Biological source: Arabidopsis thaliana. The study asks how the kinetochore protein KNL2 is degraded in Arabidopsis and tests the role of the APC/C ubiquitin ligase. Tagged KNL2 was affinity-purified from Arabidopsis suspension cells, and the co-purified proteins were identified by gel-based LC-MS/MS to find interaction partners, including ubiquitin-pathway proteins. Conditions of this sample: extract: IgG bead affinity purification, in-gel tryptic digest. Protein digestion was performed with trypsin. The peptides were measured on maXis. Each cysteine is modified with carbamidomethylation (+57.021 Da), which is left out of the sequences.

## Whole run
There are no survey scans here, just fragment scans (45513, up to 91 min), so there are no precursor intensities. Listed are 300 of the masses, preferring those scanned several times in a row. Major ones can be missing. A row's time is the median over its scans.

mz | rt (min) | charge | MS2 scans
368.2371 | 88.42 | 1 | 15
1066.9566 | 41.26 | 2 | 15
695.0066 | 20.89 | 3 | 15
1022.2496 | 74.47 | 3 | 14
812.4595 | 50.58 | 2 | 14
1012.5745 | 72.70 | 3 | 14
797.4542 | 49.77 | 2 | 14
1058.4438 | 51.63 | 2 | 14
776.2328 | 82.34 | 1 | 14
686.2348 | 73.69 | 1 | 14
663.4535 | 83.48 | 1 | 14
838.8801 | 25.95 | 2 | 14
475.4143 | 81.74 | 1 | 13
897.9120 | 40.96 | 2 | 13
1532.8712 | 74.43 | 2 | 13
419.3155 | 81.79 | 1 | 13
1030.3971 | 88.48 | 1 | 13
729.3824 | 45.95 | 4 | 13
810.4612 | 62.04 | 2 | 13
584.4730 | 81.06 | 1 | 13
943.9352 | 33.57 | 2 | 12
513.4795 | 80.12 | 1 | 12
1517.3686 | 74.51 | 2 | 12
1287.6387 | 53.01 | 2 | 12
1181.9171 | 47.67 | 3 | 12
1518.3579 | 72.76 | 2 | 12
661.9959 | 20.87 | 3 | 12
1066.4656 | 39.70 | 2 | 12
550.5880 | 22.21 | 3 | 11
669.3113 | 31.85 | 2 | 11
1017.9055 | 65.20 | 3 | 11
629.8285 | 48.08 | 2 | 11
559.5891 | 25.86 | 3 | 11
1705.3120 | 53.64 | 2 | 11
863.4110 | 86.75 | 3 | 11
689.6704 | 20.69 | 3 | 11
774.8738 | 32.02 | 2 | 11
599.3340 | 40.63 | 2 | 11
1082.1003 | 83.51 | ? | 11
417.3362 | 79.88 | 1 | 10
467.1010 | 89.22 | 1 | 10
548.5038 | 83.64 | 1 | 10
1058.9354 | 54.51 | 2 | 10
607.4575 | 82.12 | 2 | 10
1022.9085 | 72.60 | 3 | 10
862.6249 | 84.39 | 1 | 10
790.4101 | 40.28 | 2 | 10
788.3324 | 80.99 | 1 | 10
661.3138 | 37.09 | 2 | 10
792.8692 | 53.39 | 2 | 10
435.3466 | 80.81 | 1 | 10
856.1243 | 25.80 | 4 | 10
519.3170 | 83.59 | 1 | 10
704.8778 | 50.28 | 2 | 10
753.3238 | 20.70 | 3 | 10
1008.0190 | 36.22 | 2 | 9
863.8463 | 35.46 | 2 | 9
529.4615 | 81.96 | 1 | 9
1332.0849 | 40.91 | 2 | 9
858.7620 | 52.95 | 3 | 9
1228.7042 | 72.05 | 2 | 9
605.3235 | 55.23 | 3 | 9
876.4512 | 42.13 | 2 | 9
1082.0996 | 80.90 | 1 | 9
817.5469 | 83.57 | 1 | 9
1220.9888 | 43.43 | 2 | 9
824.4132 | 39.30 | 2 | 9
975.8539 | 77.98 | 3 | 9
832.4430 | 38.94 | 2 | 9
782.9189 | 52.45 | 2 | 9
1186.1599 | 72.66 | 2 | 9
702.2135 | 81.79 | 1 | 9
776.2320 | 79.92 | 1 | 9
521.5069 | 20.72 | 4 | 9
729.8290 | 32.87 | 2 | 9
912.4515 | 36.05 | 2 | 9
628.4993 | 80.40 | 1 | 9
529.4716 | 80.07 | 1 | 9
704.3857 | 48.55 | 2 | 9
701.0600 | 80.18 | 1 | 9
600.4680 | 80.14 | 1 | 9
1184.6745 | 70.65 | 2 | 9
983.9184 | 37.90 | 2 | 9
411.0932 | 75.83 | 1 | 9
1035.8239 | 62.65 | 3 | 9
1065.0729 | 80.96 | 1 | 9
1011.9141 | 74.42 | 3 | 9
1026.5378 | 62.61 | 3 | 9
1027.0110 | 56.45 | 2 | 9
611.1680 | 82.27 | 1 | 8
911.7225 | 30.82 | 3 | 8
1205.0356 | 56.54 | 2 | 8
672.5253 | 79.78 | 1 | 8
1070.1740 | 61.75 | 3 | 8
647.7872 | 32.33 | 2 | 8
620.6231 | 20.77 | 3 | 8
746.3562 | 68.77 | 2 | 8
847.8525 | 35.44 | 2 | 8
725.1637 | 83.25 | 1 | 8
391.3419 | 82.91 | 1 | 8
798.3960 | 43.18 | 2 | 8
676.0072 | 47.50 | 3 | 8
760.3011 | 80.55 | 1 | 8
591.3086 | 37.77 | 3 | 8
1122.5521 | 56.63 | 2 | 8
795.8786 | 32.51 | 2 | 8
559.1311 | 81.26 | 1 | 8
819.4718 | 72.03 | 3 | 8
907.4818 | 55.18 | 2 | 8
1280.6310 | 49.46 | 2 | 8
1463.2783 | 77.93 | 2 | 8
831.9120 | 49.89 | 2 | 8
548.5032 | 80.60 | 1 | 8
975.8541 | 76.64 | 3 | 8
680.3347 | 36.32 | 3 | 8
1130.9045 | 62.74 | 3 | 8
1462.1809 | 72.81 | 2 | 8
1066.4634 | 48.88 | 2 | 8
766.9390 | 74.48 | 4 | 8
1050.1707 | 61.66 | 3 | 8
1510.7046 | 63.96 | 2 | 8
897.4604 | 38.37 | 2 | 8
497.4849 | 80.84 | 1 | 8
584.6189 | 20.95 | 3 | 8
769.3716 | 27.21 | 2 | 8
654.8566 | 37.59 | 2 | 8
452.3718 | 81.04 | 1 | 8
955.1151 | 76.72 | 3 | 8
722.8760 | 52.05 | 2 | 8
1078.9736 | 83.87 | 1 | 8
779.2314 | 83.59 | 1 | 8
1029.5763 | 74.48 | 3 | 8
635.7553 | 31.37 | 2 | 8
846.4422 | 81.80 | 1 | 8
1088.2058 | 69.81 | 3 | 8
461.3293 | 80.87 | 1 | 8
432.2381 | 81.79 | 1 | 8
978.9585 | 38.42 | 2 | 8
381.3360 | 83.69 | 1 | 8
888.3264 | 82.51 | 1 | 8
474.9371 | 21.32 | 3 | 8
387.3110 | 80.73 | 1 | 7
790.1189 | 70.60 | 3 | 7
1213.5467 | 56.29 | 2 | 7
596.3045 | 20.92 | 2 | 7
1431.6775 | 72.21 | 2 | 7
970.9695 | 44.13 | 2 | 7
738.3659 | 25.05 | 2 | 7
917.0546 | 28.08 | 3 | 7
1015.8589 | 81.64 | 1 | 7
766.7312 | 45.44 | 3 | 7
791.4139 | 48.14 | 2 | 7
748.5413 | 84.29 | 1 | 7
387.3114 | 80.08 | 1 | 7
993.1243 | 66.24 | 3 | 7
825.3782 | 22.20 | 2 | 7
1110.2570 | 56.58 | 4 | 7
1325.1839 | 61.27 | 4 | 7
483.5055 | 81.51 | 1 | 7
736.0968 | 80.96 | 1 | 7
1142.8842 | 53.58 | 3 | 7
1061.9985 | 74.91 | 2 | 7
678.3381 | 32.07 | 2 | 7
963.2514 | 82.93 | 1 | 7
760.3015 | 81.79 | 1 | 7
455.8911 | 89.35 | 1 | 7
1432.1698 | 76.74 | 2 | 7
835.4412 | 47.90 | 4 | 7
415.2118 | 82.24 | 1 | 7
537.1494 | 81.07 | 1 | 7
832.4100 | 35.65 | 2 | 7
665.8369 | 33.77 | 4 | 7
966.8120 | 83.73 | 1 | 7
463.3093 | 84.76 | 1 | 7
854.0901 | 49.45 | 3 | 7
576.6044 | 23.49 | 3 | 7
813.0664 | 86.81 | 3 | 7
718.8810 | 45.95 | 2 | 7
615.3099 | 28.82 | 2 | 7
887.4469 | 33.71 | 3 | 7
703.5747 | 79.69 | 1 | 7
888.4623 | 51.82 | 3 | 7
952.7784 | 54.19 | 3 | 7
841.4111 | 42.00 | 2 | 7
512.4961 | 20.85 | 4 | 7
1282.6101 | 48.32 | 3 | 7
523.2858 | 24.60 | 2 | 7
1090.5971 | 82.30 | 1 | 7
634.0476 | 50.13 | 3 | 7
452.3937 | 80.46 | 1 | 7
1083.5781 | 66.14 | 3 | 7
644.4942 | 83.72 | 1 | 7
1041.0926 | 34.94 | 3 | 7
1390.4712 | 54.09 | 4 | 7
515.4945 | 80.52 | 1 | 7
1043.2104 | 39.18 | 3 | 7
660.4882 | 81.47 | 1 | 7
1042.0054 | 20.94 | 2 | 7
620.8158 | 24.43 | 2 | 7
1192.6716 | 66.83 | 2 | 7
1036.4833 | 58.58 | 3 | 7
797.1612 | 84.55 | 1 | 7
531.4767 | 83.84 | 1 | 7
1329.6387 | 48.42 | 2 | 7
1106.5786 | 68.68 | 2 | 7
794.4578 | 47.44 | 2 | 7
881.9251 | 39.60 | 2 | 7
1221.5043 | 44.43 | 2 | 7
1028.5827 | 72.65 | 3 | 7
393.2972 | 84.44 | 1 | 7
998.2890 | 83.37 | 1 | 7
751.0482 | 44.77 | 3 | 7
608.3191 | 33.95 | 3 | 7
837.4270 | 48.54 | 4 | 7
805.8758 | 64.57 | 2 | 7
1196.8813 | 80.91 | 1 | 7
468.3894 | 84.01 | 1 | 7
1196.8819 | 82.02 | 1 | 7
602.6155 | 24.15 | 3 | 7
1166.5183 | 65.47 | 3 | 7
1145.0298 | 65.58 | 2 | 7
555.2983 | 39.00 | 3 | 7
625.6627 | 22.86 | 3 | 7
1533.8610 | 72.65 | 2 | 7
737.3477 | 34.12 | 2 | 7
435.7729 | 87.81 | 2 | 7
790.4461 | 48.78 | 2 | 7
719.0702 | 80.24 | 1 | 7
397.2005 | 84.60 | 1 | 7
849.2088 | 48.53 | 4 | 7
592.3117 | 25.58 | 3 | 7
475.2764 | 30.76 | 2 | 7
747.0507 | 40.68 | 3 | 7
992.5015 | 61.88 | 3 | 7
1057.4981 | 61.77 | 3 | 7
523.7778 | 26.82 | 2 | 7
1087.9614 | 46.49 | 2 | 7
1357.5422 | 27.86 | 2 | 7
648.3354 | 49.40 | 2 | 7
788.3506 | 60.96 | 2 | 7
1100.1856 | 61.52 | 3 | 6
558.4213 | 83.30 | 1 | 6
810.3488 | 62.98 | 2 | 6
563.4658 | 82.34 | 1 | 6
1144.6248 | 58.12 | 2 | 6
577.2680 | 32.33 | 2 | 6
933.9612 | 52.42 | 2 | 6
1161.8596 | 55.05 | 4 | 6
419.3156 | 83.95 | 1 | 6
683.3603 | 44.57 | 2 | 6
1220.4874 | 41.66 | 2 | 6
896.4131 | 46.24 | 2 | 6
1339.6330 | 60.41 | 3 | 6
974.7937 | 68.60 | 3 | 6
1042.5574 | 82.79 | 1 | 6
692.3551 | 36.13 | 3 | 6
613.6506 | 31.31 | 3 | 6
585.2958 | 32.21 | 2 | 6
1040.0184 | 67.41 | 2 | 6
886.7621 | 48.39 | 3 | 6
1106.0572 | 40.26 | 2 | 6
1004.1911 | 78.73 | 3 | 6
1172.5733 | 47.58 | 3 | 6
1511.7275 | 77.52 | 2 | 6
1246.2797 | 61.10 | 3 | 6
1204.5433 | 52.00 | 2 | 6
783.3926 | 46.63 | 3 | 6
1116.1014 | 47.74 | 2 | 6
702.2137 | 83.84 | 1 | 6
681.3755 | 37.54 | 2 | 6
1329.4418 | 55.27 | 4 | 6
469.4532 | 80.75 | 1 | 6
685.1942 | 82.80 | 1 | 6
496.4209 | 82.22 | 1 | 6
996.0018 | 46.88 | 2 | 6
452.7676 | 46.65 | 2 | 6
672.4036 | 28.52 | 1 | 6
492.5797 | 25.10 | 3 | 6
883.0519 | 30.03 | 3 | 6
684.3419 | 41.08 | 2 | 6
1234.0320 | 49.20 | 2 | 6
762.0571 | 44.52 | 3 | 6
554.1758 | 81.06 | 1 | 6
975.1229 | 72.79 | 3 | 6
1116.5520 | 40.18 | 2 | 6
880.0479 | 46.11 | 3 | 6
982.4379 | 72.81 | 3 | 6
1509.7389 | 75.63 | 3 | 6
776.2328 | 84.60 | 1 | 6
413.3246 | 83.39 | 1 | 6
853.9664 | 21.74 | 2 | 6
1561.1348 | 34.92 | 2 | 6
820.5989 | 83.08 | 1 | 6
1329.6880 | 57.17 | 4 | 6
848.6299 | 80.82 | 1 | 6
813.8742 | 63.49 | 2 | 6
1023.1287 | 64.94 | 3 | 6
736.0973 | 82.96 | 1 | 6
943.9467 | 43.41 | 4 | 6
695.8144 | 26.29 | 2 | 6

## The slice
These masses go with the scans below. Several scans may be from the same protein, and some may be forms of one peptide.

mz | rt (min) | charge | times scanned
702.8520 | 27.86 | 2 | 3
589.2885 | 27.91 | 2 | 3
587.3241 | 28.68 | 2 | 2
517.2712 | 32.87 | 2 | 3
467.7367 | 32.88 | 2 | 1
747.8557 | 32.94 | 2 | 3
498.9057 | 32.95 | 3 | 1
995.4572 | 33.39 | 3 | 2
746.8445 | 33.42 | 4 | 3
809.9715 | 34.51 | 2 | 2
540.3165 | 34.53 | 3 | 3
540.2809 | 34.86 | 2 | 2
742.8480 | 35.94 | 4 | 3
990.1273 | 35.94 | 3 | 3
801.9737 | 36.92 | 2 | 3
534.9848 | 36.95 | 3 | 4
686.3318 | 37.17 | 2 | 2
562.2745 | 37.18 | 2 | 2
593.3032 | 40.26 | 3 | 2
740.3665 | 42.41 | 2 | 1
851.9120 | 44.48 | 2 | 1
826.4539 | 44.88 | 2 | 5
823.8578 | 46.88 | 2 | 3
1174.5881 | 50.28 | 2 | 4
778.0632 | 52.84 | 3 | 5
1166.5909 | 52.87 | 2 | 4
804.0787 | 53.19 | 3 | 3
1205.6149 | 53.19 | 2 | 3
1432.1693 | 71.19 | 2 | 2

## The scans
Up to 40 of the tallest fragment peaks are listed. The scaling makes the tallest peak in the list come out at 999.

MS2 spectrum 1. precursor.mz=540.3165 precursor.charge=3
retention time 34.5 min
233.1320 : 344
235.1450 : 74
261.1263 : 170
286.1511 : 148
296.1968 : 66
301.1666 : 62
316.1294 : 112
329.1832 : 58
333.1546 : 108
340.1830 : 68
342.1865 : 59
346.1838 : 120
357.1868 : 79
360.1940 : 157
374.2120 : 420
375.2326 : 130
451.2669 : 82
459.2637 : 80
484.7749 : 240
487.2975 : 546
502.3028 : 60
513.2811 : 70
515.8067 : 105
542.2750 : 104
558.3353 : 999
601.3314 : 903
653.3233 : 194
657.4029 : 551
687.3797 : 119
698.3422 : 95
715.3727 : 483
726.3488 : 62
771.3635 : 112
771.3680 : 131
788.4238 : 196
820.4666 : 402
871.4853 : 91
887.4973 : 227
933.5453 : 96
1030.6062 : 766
Annotation: 374.2120: y3, 487.2975: y4, 558.3353: y5, 657.4029: y6, 820.4666: y7, 933.5453: y8, 1030.6062: y9, 515.8067: y9++, 261.1263: b2, 360.1940: b3, 286.1511: y2-NH3, 357.1868: y3-NH3, 296.1968: b3-CH4SO, 342.1865: b3-H2O, 233.1320: a2, 502.3028: int. KPLY
Leading candidate: M(+15.99)IVTKPLYVALAQR (almost certain, 99%)

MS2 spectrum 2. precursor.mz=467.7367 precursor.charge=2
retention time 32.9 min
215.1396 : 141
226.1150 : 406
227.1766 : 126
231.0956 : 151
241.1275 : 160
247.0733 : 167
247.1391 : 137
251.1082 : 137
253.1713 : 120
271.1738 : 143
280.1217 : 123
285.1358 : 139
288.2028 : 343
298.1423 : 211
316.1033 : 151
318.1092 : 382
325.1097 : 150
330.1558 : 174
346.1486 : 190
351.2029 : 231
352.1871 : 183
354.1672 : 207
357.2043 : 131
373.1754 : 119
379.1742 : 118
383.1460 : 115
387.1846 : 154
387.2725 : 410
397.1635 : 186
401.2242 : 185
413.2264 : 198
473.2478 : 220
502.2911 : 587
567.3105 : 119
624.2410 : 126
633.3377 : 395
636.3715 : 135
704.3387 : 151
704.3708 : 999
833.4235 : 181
Annotation: 288.2028: y2, 387.2725: y3, 502.2911: y4, 633.3377: y5, 704.3708: y6, 833.4235: y7, 231.0956: b2, 271.1738: y2-NH3, 318.1092: int. AMD
Leading candidate: TEAMDVLR (almost certain, 99%)

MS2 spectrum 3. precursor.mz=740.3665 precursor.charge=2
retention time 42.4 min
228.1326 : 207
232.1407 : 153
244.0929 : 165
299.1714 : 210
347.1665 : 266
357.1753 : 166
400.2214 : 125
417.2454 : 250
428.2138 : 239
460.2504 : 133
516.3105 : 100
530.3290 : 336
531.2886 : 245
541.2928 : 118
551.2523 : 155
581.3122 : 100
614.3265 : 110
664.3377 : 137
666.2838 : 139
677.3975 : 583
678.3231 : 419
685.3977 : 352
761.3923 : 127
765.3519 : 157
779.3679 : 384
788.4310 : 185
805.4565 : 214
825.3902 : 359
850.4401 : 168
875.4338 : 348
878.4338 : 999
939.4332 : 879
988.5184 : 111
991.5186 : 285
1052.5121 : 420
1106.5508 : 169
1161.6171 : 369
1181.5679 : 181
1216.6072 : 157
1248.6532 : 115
Annotation: 232.1407: y2, 347.1665: y3, 460.2504: y4, 531.2886: y5, 678.3231: y6, 825.3902: y7, 939.4332: y8, 1052.5121: y9, 1181.5679: y10, 299.1714: b3, 428.2138: b4, 541.2928: b5, 614.3265: y6-CH4SO, 761.3923: y7-CH4SO, 875.4338: y8-CH4SO, 988.5184: y9-CH4SO, 400.2214: a4, 357.1753: int. LNE
Leading candidate: ALNELNFM(+15.99)ALN(+0.98)GR (almost certain, 99%)

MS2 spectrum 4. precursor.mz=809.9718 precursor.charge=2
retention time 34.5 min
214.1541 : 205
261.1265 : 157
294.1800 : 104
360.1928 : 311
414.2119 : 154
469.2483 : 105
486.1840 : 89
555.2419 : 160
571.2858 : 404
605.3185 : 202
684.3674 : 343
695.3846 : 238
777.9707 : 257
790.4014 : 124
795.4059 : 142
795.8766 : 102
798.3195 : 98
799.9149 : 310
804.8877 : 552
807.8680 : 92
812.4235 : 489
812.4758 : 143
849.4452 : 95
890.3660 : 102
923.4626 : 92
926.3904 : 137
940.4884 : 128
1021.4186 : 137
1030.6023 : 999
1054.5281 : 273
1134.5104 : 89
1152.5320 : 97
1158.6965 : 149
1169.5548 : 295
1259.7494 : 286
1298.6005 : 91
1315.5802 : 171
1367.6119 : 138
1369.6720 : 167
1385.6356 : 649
The same neutral mass as scan 1, in a different charge state and at about the same time. Recurring here: scan 1's b2, b3 and y9.
Annotation: 1030.6023: y9, 1158.6965: y10, 1259.7494: y11, 261.1265: b2, 360.1928: b3, 777.9707: precursor-CH4SO++
Leading candidate: M(+15.99)IVTKPLYVALAQR (highly likely, 90%)

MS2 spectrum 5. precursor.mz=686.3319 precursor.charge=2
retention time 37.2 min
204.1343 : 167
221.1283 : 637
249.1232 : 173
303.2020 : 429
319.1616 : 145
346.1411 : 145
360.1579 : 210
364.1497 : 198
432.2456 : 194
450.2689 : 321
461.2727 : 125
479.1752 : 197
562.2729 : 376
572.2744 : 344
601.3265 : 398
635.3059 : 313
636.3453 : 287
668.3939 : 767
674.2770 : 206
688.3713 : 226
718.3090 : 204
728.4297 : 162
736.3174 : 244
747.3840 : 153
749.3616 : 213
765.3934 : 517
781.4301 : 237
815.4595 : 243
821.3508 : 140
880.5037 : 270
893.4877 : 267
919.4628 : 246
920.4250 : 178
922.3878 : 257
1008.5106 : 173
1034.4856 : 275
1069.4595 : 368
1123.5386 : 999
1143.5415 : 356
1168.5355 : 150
Annotation: 204.1343: y2, 303.2020: y3, 450.2689: y4, 636.3453: y5, 765.3934: y6, 893.4877: y7, 1008.5106: y8, 1123.5386: y9, 562.2729: y9++, 249.1232: b2, 364.1497: b3, 479.1752: b4, 736.3174: b6, 922.3878: b7, 1069.4595: b8, 1168.5355: b9, 747.3840: y6-H2O, 346.1411: b3-H2O, 718.3090: b6-H2O, 221.1283: a2
Leading candidate: TFDDKEWFVGK (almost certain, 99%)

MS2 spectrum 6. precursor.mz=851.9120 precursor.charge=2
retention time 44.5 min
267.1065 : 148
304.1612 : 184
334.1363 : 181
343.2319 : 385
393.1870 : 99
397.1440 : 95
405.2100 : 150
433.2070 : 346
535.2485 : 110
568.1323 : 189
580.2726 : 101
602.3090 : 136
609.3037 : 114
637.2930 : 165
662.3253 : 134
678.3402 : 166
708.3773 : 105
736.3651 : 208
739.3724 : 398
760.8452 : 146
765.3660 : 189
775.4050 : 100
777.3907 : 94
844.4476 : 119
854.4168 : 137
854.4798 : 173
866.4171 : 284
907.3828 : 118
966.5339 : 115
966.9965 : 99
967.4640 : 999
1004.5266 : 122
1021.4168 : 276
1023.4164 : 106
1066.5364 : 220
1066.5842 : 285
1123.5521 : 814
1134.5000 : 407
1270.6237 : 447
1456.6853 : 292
Annotation: 678.3402: y5, 765.3660: y6, 866.4171: y7, 967.4640: y8, 1066.5364: y9, 1123.5521: y10, 1270.6237: y11, 1456.6853: y13, 304.1612: b3, 433.2070: b4, 580.2726: b5, 637.2930: b6, 736.3651: b7, 405.2100: a4, 609.3037: a6, 334.1363: int. FGE
Leading candidate: VFGEFGVTTSCVIMR (highly likely, 90%)

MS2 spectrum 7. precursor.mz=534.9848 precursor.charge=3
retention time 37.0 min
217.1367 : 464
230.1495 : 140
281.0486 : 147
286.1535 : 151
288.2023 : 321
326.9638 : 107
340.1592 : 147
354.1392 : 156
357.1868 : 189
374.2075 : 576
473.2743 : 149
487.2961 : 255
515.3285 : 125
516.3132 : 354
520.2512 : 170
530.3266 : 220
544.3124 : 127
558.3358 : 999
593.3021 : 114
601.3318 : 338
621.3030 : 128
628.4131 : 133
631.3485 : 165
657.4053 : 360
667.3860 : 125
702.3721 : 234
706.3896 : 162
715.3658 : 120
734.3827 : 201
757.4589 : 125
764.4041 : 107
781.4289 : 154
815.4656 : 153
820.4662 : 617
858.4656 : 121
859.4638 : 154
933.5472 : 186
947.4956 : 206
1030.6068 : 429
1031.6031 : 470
Relative to scan 1, this peptide measures about 16.00 Da lighter. The peaks in common include scan 1's y3, y4, y5, y6, y7, y8 and y9.
Annotation: 374.2075: y3, 487.2961: y4, 558.3358: y5, 657.4053: y6, 820.4662: y7, 933.5472: y8, 1030.6068: y9, 286.1535: y2-NH3, 357.1868: y3-NH3, 217.1367: a2, 230.1495: int. TK, 473.2743: int. PLYV, 544.3124: int. PLYVA, 1031.6031: y9 M+1
Leading candidate: MIVTKPLYVALAQR (almost certain, 99%)

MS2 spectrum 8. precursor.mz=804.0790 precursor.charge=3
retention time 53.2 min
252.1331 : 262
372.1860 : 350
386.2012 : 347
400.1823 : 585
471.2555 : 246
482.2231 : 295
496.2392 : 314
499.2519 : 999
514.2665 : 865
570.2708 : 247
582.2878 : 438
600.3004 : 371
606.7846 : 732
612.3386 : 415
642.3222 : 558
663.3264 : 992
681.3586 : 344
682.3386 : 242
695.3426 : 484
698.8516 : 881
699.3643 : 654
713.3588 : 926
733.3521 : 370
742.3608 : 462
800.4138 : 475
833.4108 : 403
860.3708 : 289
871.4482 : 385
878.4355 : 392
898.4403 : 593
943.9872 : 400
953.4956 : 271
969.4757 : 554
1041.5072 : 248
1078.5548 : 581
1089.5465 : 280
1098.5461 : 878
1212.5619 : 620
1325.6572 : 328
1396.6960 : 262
Annotation: 386.2012: b4, 514.2665: b5, 642.3222: b6, 713.3588: b7, 898.4403: b10, 969.4757: b11, 1212.5619: b13, 1325.6572: b14, 1396.6960: b15, 695.3426: b7-H2O, 400.1823: int. LGDN
Leading candidate: SVAQQQAGGAADQLASLSLGDNIVP (highly likely, 90%)

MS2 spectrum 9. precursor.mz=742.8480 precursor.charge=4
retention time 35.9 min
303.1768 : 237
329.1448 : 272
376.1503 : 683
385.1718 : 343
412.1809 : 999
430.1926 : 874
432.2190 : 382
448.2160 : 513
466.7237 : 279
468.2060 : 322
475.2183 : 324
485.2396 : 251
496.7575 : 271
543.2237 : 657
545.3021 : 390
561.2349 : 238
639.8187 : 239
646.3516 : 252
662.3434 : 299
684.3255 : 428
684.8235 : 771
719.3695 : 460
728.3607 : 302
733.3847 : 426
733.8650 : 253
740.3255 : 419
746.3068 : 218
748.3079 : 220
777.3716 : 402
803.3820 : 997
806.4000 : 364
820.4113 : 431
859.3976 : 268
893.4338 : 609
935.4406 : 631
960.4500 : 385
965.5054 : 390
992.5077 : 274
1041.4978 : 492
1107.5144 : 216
Annotation: 662.3434: y6, 719.3695: y7, 806.4000: y8, 893.4338: y9, 992.5077: y10, 496.7575: y10++, 1107.5144: y11, 684.3255: y13++, 733.8650: y14++, 777.3716: y15++, 803.3820: y23+++, 329.1448: b3, 430.1926: b4, 561.2349: b5, 412.1809: b4-H2O, 543.2237: b5-H2O, 376.1503: int. PYD, 475.2183: int. VPYD
Leading candidate: DVNTMPGPTQNM(+15.99)LSVPYDVSSGGGVHHR (highly likely, 90%)

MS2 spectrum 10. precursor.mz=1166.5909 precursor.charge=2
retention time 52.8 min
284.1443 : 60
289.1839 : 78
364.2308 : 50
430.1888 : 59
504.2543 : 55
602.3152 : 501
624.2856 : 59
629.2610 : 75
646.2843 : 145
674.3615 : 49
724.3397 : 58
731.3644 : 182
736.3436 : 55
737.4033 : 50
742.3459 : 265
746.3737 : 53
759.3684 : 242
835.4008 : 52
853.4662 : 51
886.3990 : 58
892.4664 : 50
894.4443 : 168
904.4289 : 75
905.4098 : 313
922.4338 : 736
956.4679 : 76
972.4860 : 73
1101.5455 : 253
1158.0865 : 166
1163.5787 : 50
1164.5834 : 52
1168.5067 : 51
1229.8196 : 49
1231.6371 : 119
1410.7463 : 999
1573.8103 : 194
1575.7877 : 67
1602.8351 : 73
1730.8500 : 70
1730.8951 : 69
Annotation: 289.1839: y3, 602.3152: y6, 731.3644: y7, 972.4860: y9, 1101.5455: y10, 1410.7463: y13, 1573.8103: y14, 646.2843: b6, 759.3684: b7, 922.4338: b8, 1231.6371: b11, 1730.8500: b15, 892.4664: y16-NH3++, 629.2610: b6-NH3, 742.3459: b7-NH3, 904.4289: b8-H2O, 905.4098: b8-NH3, 1158.0865: precursor-NH3++
Leading candidate: TMLGENLYPLVEQLEPESAAK (highly likely, 90%)

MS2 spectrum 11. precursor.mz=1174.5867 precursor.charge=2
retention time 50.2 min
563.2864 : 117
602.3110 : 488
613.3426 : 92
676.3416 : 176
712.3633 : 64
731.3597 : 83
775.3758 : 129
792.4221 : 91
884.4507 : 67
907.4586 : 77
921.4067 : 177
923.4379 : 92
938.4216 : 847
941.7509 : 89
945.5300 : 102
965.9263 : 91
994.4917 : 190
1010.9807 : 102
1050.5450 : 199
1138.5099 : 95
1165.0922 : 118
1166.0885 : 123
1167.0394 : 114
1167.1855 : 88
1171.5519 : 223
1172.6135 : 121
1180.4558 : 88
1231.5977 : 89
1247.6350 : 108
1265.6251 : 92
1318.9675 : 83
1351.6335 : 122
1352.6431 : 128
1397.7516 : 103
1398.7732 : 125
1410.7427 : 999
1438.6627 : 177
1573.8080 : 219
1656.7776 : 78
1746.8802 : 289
Compared with scan 10, this peptide measures about 15.99 Da heavier. Shared peaks include that scan's y6, y7, y13 and y14. Moved by the same mass: that scan's b7 to 775.3758, b8 to 938.4216, b11 to 1247.6350.
Annotation: 602.3110: y6, 731.3597: y7, 1410.7427: y13, 1573.8080: y14, 1050.5450: y19++, 775.3758: b7, 938.4216: b8, 1247.6350: b11, 1746.8802: b15, 921.4067: b8-NH3, 1166.0885: precursor-NH3++
Leading candidate: TM(+15.99)LGENLYPLVEQLEPESAAK (highly likely, 90%)

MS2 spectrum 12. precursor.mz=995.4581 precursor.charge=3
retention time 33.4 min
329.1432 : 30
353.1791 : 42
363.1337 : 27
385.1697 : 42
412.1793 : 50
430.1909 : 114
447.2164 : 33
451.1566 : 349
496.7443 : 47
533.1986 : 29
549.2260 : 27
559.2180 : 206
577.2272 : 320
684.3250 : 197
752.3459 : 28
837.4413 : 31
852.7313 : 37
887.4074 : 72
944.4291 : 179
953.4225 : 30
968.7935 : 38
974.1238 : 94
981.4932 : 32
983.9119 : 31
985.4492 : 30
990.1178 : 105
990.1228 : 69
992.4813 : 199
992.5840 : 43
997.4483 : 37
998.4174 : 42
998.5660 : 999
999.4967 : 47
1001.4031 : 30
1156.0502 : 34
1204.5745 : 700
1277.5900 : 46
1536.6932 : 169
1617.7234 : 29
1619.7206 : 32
Against scan 9, this peptide measures about 15.99 Da heavier. Shared peaks include scan 9's b3, b4 and y13++. Moved by the same mass: that scan's b5 to 577.2272.
Annotation: 447.2164: y9++, 684.3250: y13++, 1156.0502: y22++, 1204.5745: y23++, 329.1432: b3, 430.1909: b4, 577.2272: b5, 1617.7234: b15, 1536.6932: y15-NH3, 412.1793: b4-H2O, 559.2180: b5-H2O, 974.1238: precursor-CH4SO+++, 353.1791: int. PGPT, 363.1337: int. NTM(+15.99)
Leading candidate: DVNTM(+15.99)PGPTQNM(+15.99)LSVPYDVSSGGGVHHR (about even, 60%)

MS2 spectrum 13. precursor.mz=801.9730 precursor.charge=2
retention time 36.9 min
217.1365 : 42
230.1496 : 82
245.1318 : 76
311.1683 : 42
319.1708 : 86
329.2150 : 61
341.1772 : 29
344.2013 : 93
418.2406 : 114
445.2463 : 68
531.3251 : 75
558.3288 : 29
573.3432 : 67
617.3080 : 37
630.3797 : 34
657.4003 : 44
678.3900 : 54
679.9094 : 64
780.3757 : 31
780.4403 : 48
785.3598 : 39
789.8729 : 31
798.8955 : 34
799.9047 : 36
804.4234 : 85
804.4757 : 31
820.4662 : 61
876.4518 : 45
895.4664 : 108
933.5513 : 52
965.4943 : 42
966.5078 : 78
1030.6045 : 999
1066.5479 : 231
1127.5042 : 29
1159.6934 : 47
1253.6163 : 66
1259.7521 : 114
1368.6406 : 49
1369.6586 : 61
Same neutral mass as scan 7, in a different charge state and at about the same time. The peaks in common include scan 7's y5, y6, y7, y8 and y9.
Annotation: 558.3288: y5, 657.4003: y6, 820.4662: y7, 933.5513: y8, 1030.6045: y9, 1259.7521: y11, 630.3797: y11++, 679.9094: y12++, 245.1318: b2, 344.2013: b3, 445.2463: b4, 573.3432: b5, 217.1365: a2, 230.1496: int. TK
Leading candidate: MIVTKPLYVALAQR (almost certain, 99%)

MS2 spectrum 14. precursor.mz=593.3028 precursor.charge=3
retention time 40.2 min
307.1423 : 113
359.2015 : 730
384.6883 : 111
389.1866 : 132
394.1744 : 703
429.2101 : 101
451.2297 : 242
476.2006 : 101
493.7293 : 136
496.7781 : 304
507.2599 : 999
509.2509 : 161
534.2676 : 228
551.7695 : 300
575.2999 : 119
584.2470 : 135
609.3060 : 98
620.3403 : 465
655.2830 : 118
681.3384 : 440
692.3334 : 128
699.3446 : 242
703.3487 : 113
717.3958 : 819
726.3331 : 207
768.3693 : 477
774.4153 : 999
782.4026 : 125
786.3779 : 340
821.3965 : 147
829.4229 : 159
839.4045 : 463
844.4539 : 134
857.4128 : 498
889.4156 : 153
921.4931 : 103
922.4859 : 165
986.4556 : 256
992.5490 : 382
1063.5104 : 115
Annotation: 307.1423: y2, 394.1744: y3, 507.2599: y4, 620.3403: y5, 717.3958: y6, 359.2015: y6++, 774.4153: y7, 921.4931: y8, 451.2297: b4, 699.3446: b6, 786.3779: b7, 857.4128: b8, 429.2101: b8++, 534.2676: b5-H2O, 681.3384: b6-H2O, 768.3693: b7-H2O, 384.6883: b7-H2O++, 839.4045: b8-H2O, 829.4229: a8
Leading candidate: ALHETFSAFGPILSCK (almost certain, 99%)

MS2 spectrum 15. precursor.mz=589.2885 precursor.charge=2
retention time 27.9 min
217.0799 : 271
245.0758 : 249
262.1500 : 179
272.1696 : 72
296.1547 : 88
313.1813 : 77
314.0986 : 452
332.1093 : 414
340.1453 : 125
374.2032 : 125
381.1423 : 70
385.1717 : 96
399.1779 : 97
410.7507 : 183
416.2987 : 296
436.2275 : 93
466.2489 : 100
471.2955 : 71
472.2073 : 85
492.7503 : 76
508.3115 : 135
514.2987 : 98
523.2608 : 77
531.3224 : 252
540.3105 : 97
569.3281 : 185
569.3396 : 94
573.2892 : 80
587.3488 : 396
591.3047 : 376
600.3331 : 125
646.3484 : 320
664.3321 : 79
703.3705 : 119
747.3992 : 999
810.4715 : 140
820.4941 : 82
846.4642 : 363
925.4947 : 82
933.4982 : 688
Annotation: 416.2987: y3, 531.3224: y4, 646.3484: y5, 747.3992: y6, 374.2032: y6++, 846.4642: y7, 933.4982: y8, 245.0758: b2, 332.1093: b3, 514.2987: y4-NH3, 523.2608: y9-NH3++, 314.0986: b3-H2O, 217.0799: a2
Leading candidate: DESVTDDKLR (almost certain, 99%)

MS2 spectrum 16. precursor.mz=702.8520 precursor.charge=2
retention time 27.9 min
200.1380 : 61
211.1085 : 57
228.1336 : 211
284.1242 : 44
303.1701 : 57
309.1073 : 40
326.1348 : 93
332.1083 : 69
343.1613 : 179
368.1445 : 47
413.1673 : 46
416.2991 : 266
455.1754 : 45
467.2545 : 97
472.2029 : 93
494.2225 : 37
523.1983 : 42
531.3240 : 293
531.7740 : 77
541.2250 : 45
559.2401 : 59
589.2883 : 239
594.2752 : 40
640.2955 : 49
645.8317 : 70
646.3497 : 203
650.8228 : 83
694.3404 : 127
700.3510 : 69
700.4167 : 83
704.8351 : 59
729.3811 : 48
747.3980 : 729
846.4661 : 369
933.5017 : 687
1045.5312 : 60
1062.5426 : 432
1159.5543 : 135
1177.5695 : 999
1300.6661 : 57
Compared with scan 15, this peptide measures about 227.13 Da heavier. The peaks in common include scan 15's y3, y4, y5, y6, y7 and y8. Shifted by that mass: scan 15's b2 to 472.2029 (b4 here), b3 to 559.2401 (b5 here).
Annotation: 416.2991: y3, 531.3240: y4, 646.3497: y5, 747.3980: y6, 846.4661: y7, 933.5017: y8, 467.2545: y8++, 1062.5426: y9, 531.7740: y9++, 1177.5695: y10, 589.2883: y10++, 645.8317: y11++, 228.1336: b2, 343.1613: b3, 472.2029: b4, 559.2401: b5, 729.3811: y6-H2O, 1159.5543: y10-H2O, 211.1085: b2-NH3, 326.1348: b3-NH3, 455.1754: b4-NH3, 541.2250: b5-H2O, 640.2955: b6-H2O, 200.1380: a2, 694.3404: precursor-NH3++, 332.1083: int. DES
Leading candidate: NLDESVTDDKLR (almost certain, 99%)

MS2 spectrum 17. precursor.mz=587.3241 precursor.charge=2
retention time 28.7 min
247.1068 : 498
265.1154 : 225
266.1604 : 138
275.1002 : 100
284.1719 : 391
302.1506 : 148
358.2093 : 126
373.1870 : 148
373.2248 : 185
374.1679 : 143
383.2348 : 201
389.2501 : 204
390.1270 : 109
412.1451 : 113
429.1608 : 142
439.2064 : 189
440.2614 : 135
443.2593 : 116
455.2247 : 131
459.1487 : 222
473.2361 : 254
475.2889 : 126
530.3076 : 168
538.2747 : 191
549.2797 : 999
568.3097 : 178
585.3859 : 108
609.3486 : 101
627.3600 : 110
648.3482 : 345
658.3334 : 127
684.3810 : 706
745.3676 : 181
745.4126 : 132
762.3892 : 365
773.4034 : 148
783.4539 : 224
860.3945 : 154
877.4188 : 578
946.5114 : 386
Annotation: 284.1719: y2, 383.2348: y3, 530.3076: y4, 627.3600: y5, 684.3810: y6, 783.4539: y7, 946.5114: y8, 266.1604: y2-H2O, 373.1870: b3-H2O, 374.1679: b3-NH3, 473.2361: b4-NH3, 773.4034: b7-H2O, 302.1506: int. GPF
Leading candidate: QVYVGPFVHK (almost certain, 99%)

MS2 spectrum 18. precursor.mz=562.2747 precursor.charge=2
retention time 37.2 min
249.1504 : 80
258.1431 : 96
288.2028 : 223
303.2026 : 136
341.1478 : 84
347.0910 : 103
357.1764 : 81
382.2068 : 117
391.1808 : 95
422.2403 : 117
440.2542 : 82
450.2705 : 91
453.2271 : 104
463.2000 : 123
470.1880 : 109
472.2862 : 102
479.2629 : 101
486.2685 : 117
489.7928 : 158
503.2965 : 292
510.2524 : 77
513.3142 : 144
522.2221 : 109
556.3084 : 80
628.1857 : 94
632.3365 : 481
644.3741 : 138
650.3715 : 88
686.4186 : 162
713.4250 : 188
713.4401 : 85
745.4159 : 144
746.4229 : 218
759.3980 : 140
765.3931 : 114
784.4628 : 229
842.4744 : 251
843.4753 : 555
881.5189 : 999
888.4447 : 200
Against scan 5, the neutral mass is about 248.11 Da lighter. Shared peaks include scan 5's y3, y4 and y6.
Annotation: 303.2026: y3, 450.2705: y4, 765.3931: y6, 341.1478: b3-H2O, 470.1880: b4-H2O
Leading candidate: DDKEWFVGK (more likely than not, 75%)

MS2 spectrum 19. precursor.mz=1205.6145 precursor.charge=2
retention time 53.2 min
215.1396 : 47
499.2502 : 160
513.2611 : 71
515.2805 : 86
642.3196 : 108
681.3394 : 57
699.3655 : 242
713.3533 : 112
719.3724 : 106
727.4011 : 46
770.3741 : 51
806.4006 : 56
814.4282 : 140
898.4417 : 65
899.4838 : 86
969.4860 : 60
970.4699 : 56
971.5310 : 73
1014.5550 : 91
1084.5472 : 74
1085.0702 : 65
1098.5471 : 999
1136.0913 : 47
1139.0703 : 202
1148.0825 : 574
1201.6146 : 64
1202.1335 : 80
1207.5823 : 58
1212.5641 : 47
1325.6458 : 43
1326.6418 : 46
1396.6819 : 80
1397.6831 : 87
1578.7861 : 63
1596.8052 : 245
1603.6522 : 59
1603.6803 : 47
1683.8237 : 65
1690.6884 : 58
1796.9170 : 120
Same neutral mass as scan 8, at another charge and at about the same time. Shared peaks include scan 8's b6, b7, b10, b11, b13, b14 and b15.
Annotation: 215.1396: y2, 727.4011: y7, 814.4282: y8, 1014.5550: y10, 642.3196: b6, 713.3533: b7, 770.3741: b8, 898.4417: b10, 969.4860: b11, 1212.5641: b13, 1325.6458: b14, 1396.6819: b15, 1596.8052: b17, 1683.8237: b18, 1796.9170: b19, 1578.7861: b17-H2O, 1326.6418: b14 M+1, 1397.6831: b15 M+1
Leading candidate: SVAQQQAGGAADQLASLSLGDNIVP (almost certain, 99%)

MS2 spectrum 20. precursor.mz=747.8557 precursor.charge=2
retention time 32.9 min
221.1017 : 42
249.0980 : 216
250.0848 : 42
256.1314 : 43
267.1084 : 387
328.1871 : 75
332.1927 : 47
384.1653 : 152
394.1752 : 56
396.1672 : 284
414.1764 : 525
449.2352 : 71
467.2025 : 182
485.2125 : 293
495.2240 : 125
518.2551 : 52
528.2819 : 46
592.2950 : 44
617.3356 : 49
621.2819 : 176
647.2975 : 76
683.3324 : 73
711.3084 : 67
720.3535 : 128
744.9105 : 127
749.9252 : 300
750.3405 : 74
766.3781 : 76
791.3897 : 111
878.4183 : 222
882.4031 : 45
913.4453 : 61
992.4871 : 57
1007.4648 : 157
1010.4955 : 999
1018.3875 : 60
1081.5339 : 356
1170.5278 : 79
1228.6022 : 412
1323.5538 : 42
Annotation: 394.1752: y3, 495.2240: y4, 766.3781: y7, 913.4453: y8, 1010.4955: y9, 1081.5339: y10, 1228.6022: y11, 683.3324: y12++, 267.1084: b2, 414.1764: b3, 485.2125: b4, 992.4871: y9-H2O, 249.0980: b2-H2O, 396.1672: b3-H2O, 467.2025: b4-H2O
Leading candidate: EHFAPFGTITSCK (almost certain, 99%)

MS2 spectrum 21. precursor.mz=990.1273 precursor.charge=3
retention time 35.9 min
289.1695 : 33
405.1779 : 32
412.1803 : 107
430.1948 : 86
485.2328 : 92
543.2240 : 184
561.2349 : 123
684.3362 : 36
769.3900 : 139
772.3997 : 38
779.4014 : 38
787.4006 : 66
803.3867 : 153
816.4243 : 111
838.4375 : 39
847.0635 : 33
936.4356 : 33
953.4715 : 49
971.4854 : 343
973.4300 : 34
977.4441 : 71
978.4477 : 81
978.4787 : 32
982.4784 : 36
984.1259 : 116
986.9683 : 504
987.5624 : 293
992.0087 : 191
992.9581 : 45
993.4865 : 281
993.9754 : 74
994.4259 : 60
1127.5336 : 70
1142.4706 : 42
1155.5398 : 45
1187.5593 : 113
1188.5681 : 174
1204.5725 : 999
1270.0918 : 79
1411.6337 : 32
The same neutral mass as scan 9, at another charge and at about the same time. Recurring here: scan 9's b4, b5 and y13++.
Annotation: 684.3362: y13++, 1127.5336: y21++, 1204.5725: y23++, 1270.0918: y24++, 430.1948: b4, 561.2349: b5, 412.1803: b4-H2O, 543.2240: b5-H2O, 984.1259: precursor-H2O+++
Leading candidate: DVNTMPGPTQNM(+15.99)LSVPYDVSSGGGVHHR (about even, 60%)

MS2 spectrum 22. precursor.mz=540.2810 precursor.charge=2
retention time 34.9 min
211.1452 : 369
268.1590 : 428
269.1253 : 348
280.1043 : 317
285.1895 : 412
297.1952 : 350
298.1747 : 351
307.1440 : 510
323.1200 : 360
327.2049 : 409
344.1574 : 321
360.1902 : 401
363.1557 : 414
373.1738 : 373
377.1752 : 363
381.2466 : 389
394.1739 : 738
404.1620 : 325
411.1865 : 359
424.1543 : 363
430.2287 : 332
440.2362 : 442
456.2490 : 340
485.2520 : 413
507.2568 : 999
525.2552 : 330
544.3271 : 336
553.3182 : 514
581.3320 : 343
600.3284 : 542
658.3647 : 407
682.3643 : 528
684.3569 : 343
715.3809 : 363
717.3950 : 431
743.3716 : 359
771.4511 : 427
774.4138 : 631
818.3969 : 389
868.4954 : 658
Relative to scan 14, the neutral mass is about 698.34 Da lighter. Recurring here: scan 14's y2, y3, y4, y6 and y7.
Annotation: 307.1440: y2, 394.1739: y3, 507.2568: y4, 717.3950: y6, 774.4138: y7
Leading candidate: SAFGPILSCK (almost certain, 99%)

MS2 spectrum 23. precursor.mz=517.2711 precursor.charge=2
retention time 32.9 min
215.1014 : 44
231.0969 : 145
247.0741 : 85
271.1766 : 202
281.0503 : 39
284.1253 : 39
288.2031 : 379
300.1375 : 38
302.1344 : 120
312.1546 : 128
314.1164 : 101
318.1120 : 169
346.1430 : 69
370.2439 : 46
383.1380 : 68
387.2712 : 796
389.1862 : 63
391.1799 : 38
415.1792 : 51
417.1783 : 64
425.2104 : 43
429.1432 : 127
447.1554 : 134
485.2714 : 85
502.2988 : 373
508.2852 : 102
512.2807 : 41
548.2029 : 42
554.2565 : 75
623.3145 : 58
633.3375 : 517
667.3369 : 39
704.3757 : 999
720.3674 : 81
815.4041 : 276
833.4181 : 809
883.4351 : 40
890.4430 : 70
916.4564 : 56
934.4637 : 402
Relative to scan 2, the neutral mass is about 99.07 Da heavier. Shared peaks include that scan's y2, y3, y4, y5, y6 and y7.
Annotation: 288.2031: y2, 387.2712: y3, 502.2988: y4, 633.3375: y5, 704.3757: y6, 833.4181: y7, 934.4637: y8, 271.1766: y2-NH3, 370.2439: y3-NH3, 485.2714: y4-NH3, 815.4041: y7-H2O, 916.4564: y8-H2O, 312.1546: b3-H2O, 215.1014: int. DV, 231.0969: int. TE, 247.0741: int. MD, 284.1253: int. TEA-H2O, 302.1344: int. TEA, 318.1120: int. AMD, 346.1430: int. MDV, 417.1783: int. AMDV, 447.1554: int. EAMD
Leading candidate: VTEAMDVLR (almost certain, 99%)

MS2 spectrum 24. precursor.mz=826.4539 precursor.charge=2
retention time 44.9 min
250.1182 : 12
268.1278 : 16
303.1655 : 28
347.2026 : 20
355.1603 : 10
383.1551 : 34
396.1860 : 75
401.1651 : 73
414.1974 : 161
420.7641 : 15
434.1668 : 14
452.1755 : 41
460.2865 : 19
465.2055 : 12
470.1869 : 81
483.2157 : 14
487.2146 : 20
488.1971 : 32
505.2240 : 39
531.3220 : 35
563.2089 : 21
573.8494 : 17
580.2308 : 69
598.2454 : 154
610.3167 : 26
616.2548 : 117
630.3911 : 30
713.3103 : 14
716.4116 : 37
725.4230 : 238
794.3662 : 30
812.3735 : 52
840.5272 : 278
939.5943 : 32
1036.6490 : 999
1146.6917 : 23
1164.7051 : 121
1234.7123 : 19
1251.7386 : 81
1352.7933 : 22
Annotation: 347.2026: y3, 460.2865: y4, 531.3220: y5, 630.3911: y6, 840.5272: y8, 420.7641: y8++, 939.5943: y9, 1036.6490: y10, 1164.7051: y11, 1251.7386: y12, 1352.7933: y13, 725.4230: y14++, 401.1651: b4, 488.1971: b5, 616.2548: b6, 713.3103: b7, 812.3735: b8, 1146.6917: y11-H2O, 573.8494: y11-H2O++, 1234.7123: y12-NH3, 716.4116: y14-H2O++, 383.1551: b4-H2O, 470.1869: b5-H2O, 598.2454: b6-H2O, 794.3662: b8-H2O, 414.1974: int. PTSQ, 610.3167: int. PTSQPV
Leading candidate: DSPTSQPVPIVALATR (almost certain, 99%)

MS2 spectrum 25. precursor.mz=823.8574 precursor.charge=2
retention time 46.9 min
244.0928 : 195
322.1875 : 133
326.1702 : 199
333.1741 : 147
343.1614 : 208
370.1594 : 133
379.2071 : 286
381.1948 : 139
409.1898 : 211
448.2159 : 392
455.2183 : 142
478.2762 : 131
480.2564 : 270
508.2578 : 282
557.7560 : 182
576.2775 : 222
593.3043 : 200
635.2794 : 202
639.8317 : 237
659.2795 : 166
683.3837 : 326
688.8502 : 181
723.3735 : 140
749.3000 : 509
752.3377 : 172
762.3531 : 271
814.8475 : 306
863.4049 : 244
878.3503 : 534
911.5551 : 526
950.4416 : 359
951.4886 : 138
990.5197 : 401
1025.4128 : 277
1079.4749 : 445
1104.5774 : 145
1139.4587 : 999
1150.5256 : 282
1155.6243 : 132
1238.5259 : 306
Annotation: 749.3000: y7, 878.3503: y8, 1025.4128: y9, 1139.4587: y10, 1238.5259: y11, 409.1898: b4, 508.2578: b5, 752.3377: b7-NH3, 381.1948: a4, 480.2564: a5, 814.8475: precursor-H2O++
Leading candidate: GFGFVNFEN(+0.98)SDDAAR (more likely than not, 75%)

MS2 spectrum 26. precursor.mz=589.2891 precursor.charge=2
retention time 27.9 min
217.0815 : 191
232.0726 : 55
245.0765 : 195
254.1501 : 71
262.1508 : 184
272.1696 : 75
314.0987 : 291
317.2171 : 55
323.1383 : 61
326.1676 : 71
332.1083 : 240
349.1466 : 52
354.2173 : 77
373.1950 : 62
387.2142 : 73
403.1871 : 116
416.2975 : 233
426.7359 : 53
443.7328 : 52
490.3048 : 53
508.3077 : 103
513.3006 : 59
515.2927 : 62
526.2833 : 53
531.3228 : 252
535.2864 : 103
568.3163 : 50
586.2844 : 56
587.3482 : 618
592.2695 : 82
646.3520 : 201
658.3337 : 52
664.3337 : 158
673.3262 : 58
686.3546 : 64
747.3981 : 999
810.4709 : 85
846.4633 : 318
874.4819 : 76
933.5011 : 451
Same precursor as scan 15 and at about the same time. Shared peaks include scan 15's b2, b3, y3, y4, y5, y6, y7 and y8.
Annotation: 416.2975: y3, 531.3228: y4, 646.3520: y5, 747.3981: y6, 846.4633: y7, 933.5011: y8, 245.0765: b2, 332.1083: b3, 314.0987: b3-H2O, 217.0815: a2
Leading candidate: DESVTDDKLR (almost certain, 99%)

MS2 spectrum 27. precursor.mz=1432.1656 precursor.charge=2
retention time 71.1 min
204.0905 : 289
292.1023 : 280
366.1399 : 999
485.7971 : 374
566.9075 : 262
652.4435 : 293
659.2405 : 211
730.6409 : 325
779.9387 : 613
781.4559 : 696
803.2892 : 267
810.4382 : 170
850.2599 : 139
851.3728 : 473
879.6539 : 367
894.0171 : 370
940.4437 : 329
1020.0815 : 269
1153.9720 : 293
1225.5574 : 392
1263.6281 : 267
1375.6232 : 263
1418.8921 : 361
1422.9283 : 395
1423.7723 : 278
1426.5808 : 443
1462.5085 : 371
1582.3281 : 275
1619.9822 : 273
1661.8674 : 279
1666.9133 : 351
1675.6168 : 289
Annotation: none made
Leading candidate: no confident match

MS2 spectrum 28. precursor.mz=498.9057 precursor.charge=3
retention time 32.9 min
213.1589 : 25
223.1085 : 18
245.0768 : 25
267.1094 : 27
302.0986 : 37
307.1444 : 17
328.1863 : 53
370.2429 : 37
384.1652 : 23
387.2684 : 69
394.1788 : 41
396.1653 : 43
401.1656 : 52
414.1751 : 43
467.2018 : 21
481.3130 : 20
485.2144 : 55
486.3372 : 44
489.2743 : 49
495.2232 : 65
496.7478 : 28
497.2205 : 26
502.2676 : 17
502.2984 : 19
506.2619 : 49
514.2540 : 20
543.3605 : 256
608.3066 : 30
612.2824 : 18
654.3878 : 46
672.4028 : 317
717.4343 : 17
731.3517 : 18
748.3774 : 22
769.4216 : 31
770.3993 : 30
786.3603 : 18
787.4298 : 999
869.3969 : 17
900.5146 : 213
The same neutral mass as scan 20, in a different charge state and at about the same time. Recurring here: that scan's b2, b3, b4, y3 and y4.
Annotation: 307.1444: y2, 394.1788: y3, 495.2232: y4, 608.3066: y5, 267.1094: b2, 414.1751: b3, 485.2144: b4, 786.3603: b7, 496.7478: y9-H2O++, 396.1653: b3-H2O, 467.2018: b4-H2O, 869.3969: b8-H2O
Leading candidate: EHFAPFGTITSCK (highly likely, 90%)

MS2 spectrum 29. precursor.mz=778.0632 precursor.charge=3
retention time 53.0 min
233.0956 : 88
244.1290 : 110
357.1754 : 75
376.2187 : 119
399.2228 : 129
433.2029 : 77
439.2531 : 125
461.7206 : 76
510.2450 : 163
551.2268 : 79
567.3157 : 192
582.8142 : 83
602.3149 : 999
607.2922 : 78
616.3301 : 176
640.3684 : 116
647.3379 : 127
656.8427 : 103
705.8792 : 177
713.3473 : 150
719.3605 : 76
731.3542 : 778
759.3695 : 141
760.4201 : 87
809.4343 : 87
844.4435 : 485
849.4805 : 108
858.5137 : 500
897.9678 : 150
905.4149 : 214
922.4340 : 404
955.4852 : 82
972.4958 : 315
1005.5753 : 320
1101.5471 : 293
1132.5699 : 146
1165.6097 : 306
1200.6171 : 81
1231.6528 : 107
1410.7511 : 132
Same neutral mass as scan 10, at another charge and at about the same time. Shared peaks include that scan's b7, b8, b11, y6, y7, y9, y10 and y13.
Annotation: 376.2187: y4, 602.3149: y6, 731.3542: y7, 844.4435: y8, 972.4958: y9, 1101.5471: y10, 1200.6171: y11, 1410.7511: y13, 705.8792: y13++, 233.0956: b2, 759.3695: b7, 922.4340: b8, 1132.5699: b10, 1231.6528: b11, 244.1290: y5-H2O++, 713.3473: y7-H2O, 357.1754: y7-H2O++, 955.4852: y9-NH3, 905.4149: b8-NH3, 439.2531: int. PLVE, 567.3157: int. PLVEQ
Leading candidate: TMLGENLYPLVEQLEPESAAK (almost certain, 99%)

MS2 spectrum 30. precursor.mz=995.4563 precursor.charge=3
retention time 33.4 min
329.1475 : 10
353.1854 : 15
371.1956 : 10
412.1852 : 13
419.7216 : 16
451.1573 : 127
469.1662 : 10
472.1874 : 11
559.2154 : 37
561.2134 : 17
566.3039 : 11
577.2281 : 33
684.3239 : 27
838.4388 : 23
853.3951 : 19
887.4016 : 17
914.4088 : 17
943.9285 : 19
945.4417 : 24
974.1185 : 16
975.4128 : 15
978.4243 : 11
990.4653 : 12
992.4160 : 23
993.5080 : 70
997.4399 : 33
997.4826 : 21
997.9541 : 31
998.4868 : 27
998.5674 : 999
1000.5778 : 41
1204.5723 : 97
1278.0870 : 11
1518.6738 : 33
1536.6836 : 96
Against scan 9, the neutral mass is about 15.98 Da heavier. Shared peaks include scan 9's b3 and y13++. Moved by the same mass: scan 9's b5 to 577.2281.
Annotation: 684.3239: y13++, 1204.5723: y23++, 1278.0870: y24++, 329.1475: b3, 577.2281: b5, 1518.6738: b14, 412.1852: b4-H2O, 559.2154: b5-H2O, 974.1185: precursor-CH4SO+++
Leading candidate: DVNTM(+15.99)PGPTQNM(+15.99)LSVPYDVSSGGGVHHR (about even, 60%)

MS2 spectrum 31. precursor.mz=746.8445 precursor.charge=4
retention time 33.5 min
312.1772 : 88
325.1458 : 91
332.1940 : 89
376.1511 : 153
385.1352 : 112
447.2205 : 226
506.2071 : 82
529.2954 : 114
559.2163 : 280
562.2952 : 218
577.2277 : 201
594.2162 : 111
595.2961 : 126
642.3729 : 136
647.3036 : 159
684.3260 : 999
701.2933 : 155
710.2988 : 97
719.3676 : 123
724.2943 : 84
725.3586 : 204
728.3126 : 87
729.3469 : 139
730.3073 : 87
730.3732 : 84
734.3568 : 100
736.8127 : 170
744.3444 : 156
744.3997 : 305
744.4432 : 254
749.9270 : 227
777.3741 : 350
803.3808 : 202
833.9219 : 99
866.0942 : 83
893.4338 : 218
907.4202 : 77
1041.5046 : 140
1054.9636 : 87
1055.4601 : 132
Compared with scan 9, the neutral mass is about 15.99 Da heavier. Recurring here: scan 9's y7, y9, y13++, y15++ and y23+++. Shifted by that mass: scan 9's b5 to 577.2277.
Annotation: 312.1772: y2, 719.3676: y7, 893.4338: y9, 447.2205: y9++, 684.3260: y13++, 777.3741: y15++, 833.9219: y16++, 803.3808: y23+++, 577.2277: b5, 559.2163: b5-H2O, 376.1511: int. PYD
Leading candidate: DVNTM(+15.99)PGPTQNM(+15.99)LSVPYDVSSGGGVHHR (highly likely, 90%)

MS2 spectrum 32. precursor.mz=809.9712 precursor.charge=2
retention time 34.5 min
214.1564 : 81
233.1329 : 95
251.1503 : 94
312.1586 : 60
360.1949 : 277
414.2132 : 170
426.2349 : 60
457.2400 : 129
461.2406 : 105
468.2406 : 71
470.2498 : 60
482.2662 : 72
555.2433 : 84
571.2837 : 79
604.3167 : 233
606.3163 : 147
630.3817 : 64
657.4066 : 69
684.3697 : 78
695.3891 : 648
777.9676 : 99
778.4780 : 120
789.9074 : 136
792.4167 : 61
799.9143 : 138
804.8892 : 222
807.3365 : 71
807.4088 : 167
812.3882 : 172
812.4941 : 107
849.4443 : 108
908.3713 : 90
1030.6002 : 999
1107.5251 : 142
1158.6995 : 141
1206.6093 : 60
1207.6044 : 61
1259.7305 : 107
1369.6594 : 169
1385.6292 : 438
The same neutral mass as scan 1, in a different charge state and at about the same time. Shared peaks include that scan's b3, y6 and y9.
Annotation: 657.4066: y6, 1030.6002: y9, 1158.6995: y10, 1259.7305: y11, 630.3817: y11++, 360.1949: b3, 461.2406: b4, 233.1329: a2, 777.9676: precursor-CH4SO++
Leading candidate: M(+15.99)IVTKPLYVALAQR (highly likely, 90%)

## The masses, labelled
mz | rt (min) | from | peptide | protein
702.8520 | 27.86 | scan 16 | NLDESVTDDKLR | PAB8
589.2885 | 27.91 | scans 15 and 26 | DESVTDDKLR | PAB8
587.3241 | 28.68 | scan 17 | QVYVGPFVHK | PAB8
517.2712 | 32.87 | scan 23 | VTEAMDVLR | PAB8
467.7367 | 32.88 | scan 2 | TEAMDVLR | PAB8
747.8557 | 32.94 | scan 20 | EHFAPFGTITSCK | PAB8
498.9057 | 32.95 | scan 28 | EHFAPFGTITSCK | PAB8
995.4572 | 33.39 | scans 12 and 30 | DVNTM(+15.99)PGPTQNM(+15.99)LSVPYDVSSGGGVHHR (uncertain) | PAB8, if the peptide is right
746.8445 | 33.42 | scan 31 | DVNTM(+15.99)PGPTQNM(+15.99)LSVPYDVSSGGGVHHR | PAB8
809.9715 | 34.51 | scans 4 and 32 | M(+15.99)IVTKPLYVALAQR | PAB8
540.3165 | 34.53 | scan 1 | M(+15.99)IVTKPLYVALAQR | PAB8
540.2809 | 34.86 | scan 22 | SAFGPILSCK | PAB8
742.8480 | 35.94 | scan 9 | DVNTMPGPTQNM(+15.99)LSVPYDVSSGGGVHHR | PAB8
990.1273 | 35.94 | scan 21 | DVNTMPGPTQNM(+15.99)LSVPYDVSSGGGVHHR (uncertain) | PAB8, if the peptide is right
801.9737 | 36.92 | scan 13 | MIVTKPLYVALAQR | PAB8
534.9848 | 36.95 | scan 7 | MIVTKPLYVALAQR | PAB8
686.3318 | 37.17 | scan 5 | TFDDKEWFVGK | PAB8
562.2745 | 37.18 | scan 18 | DDKEWFVGK (uncertain) | PAB8, if the peptide is right
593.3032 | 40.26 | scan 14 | ALHETFSAFGPILSCK | PAB8
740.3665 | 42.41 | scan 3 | ALNELNFM(+15.99)ALN(+0.98)GR | PAB8
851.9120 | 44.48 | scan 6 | VFGEFGVTTSCVIMR | PAB8
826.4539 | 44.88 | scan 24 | DSPTSQPVPIVALATR | PAB8
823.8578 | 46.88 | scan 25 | GFGFVNFEN(+0.98)SDDAAR (uncertain) | PAB8, if the peptide is right
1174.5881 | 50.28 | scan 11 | TM(+15.99)LGENLYPLVEQLEPESAAK | PAB8
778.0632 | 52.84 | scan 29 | TMLGENLYPLVEQLEPESAAK | PAB8
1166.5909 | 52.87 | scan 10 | TMLGENLYPLVEQLEPESAAK | PAB8
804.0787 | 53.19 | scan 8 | SVAQQQAGGAADQLASLSLGDNIVP | PAB8
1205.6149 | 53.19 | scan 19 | SVAQQQAGGAADQLASLSLGDNIVP | PAB8
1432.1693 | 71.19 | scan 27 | no label | -

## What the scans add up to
- Scans 1, 2, 3, 4, 5, 6, 7, 8, 9, 10, 11, 13, 14, 15, 16, 17, 19, 20, 22, 23, 24, 26, 28, 29, 31 and 32: 16 peptides of Polyadenylate-binding protein 8 (PAB8, Q9FXA2). These scans cover residues 102-114, 148-163, 202-211, 243-257, 288-298, 333-357, 391-404, 537-580, 591-611 and 638-671 of its 671 residues. Scans 12, 18, 21, 25 and 30 may belong here too.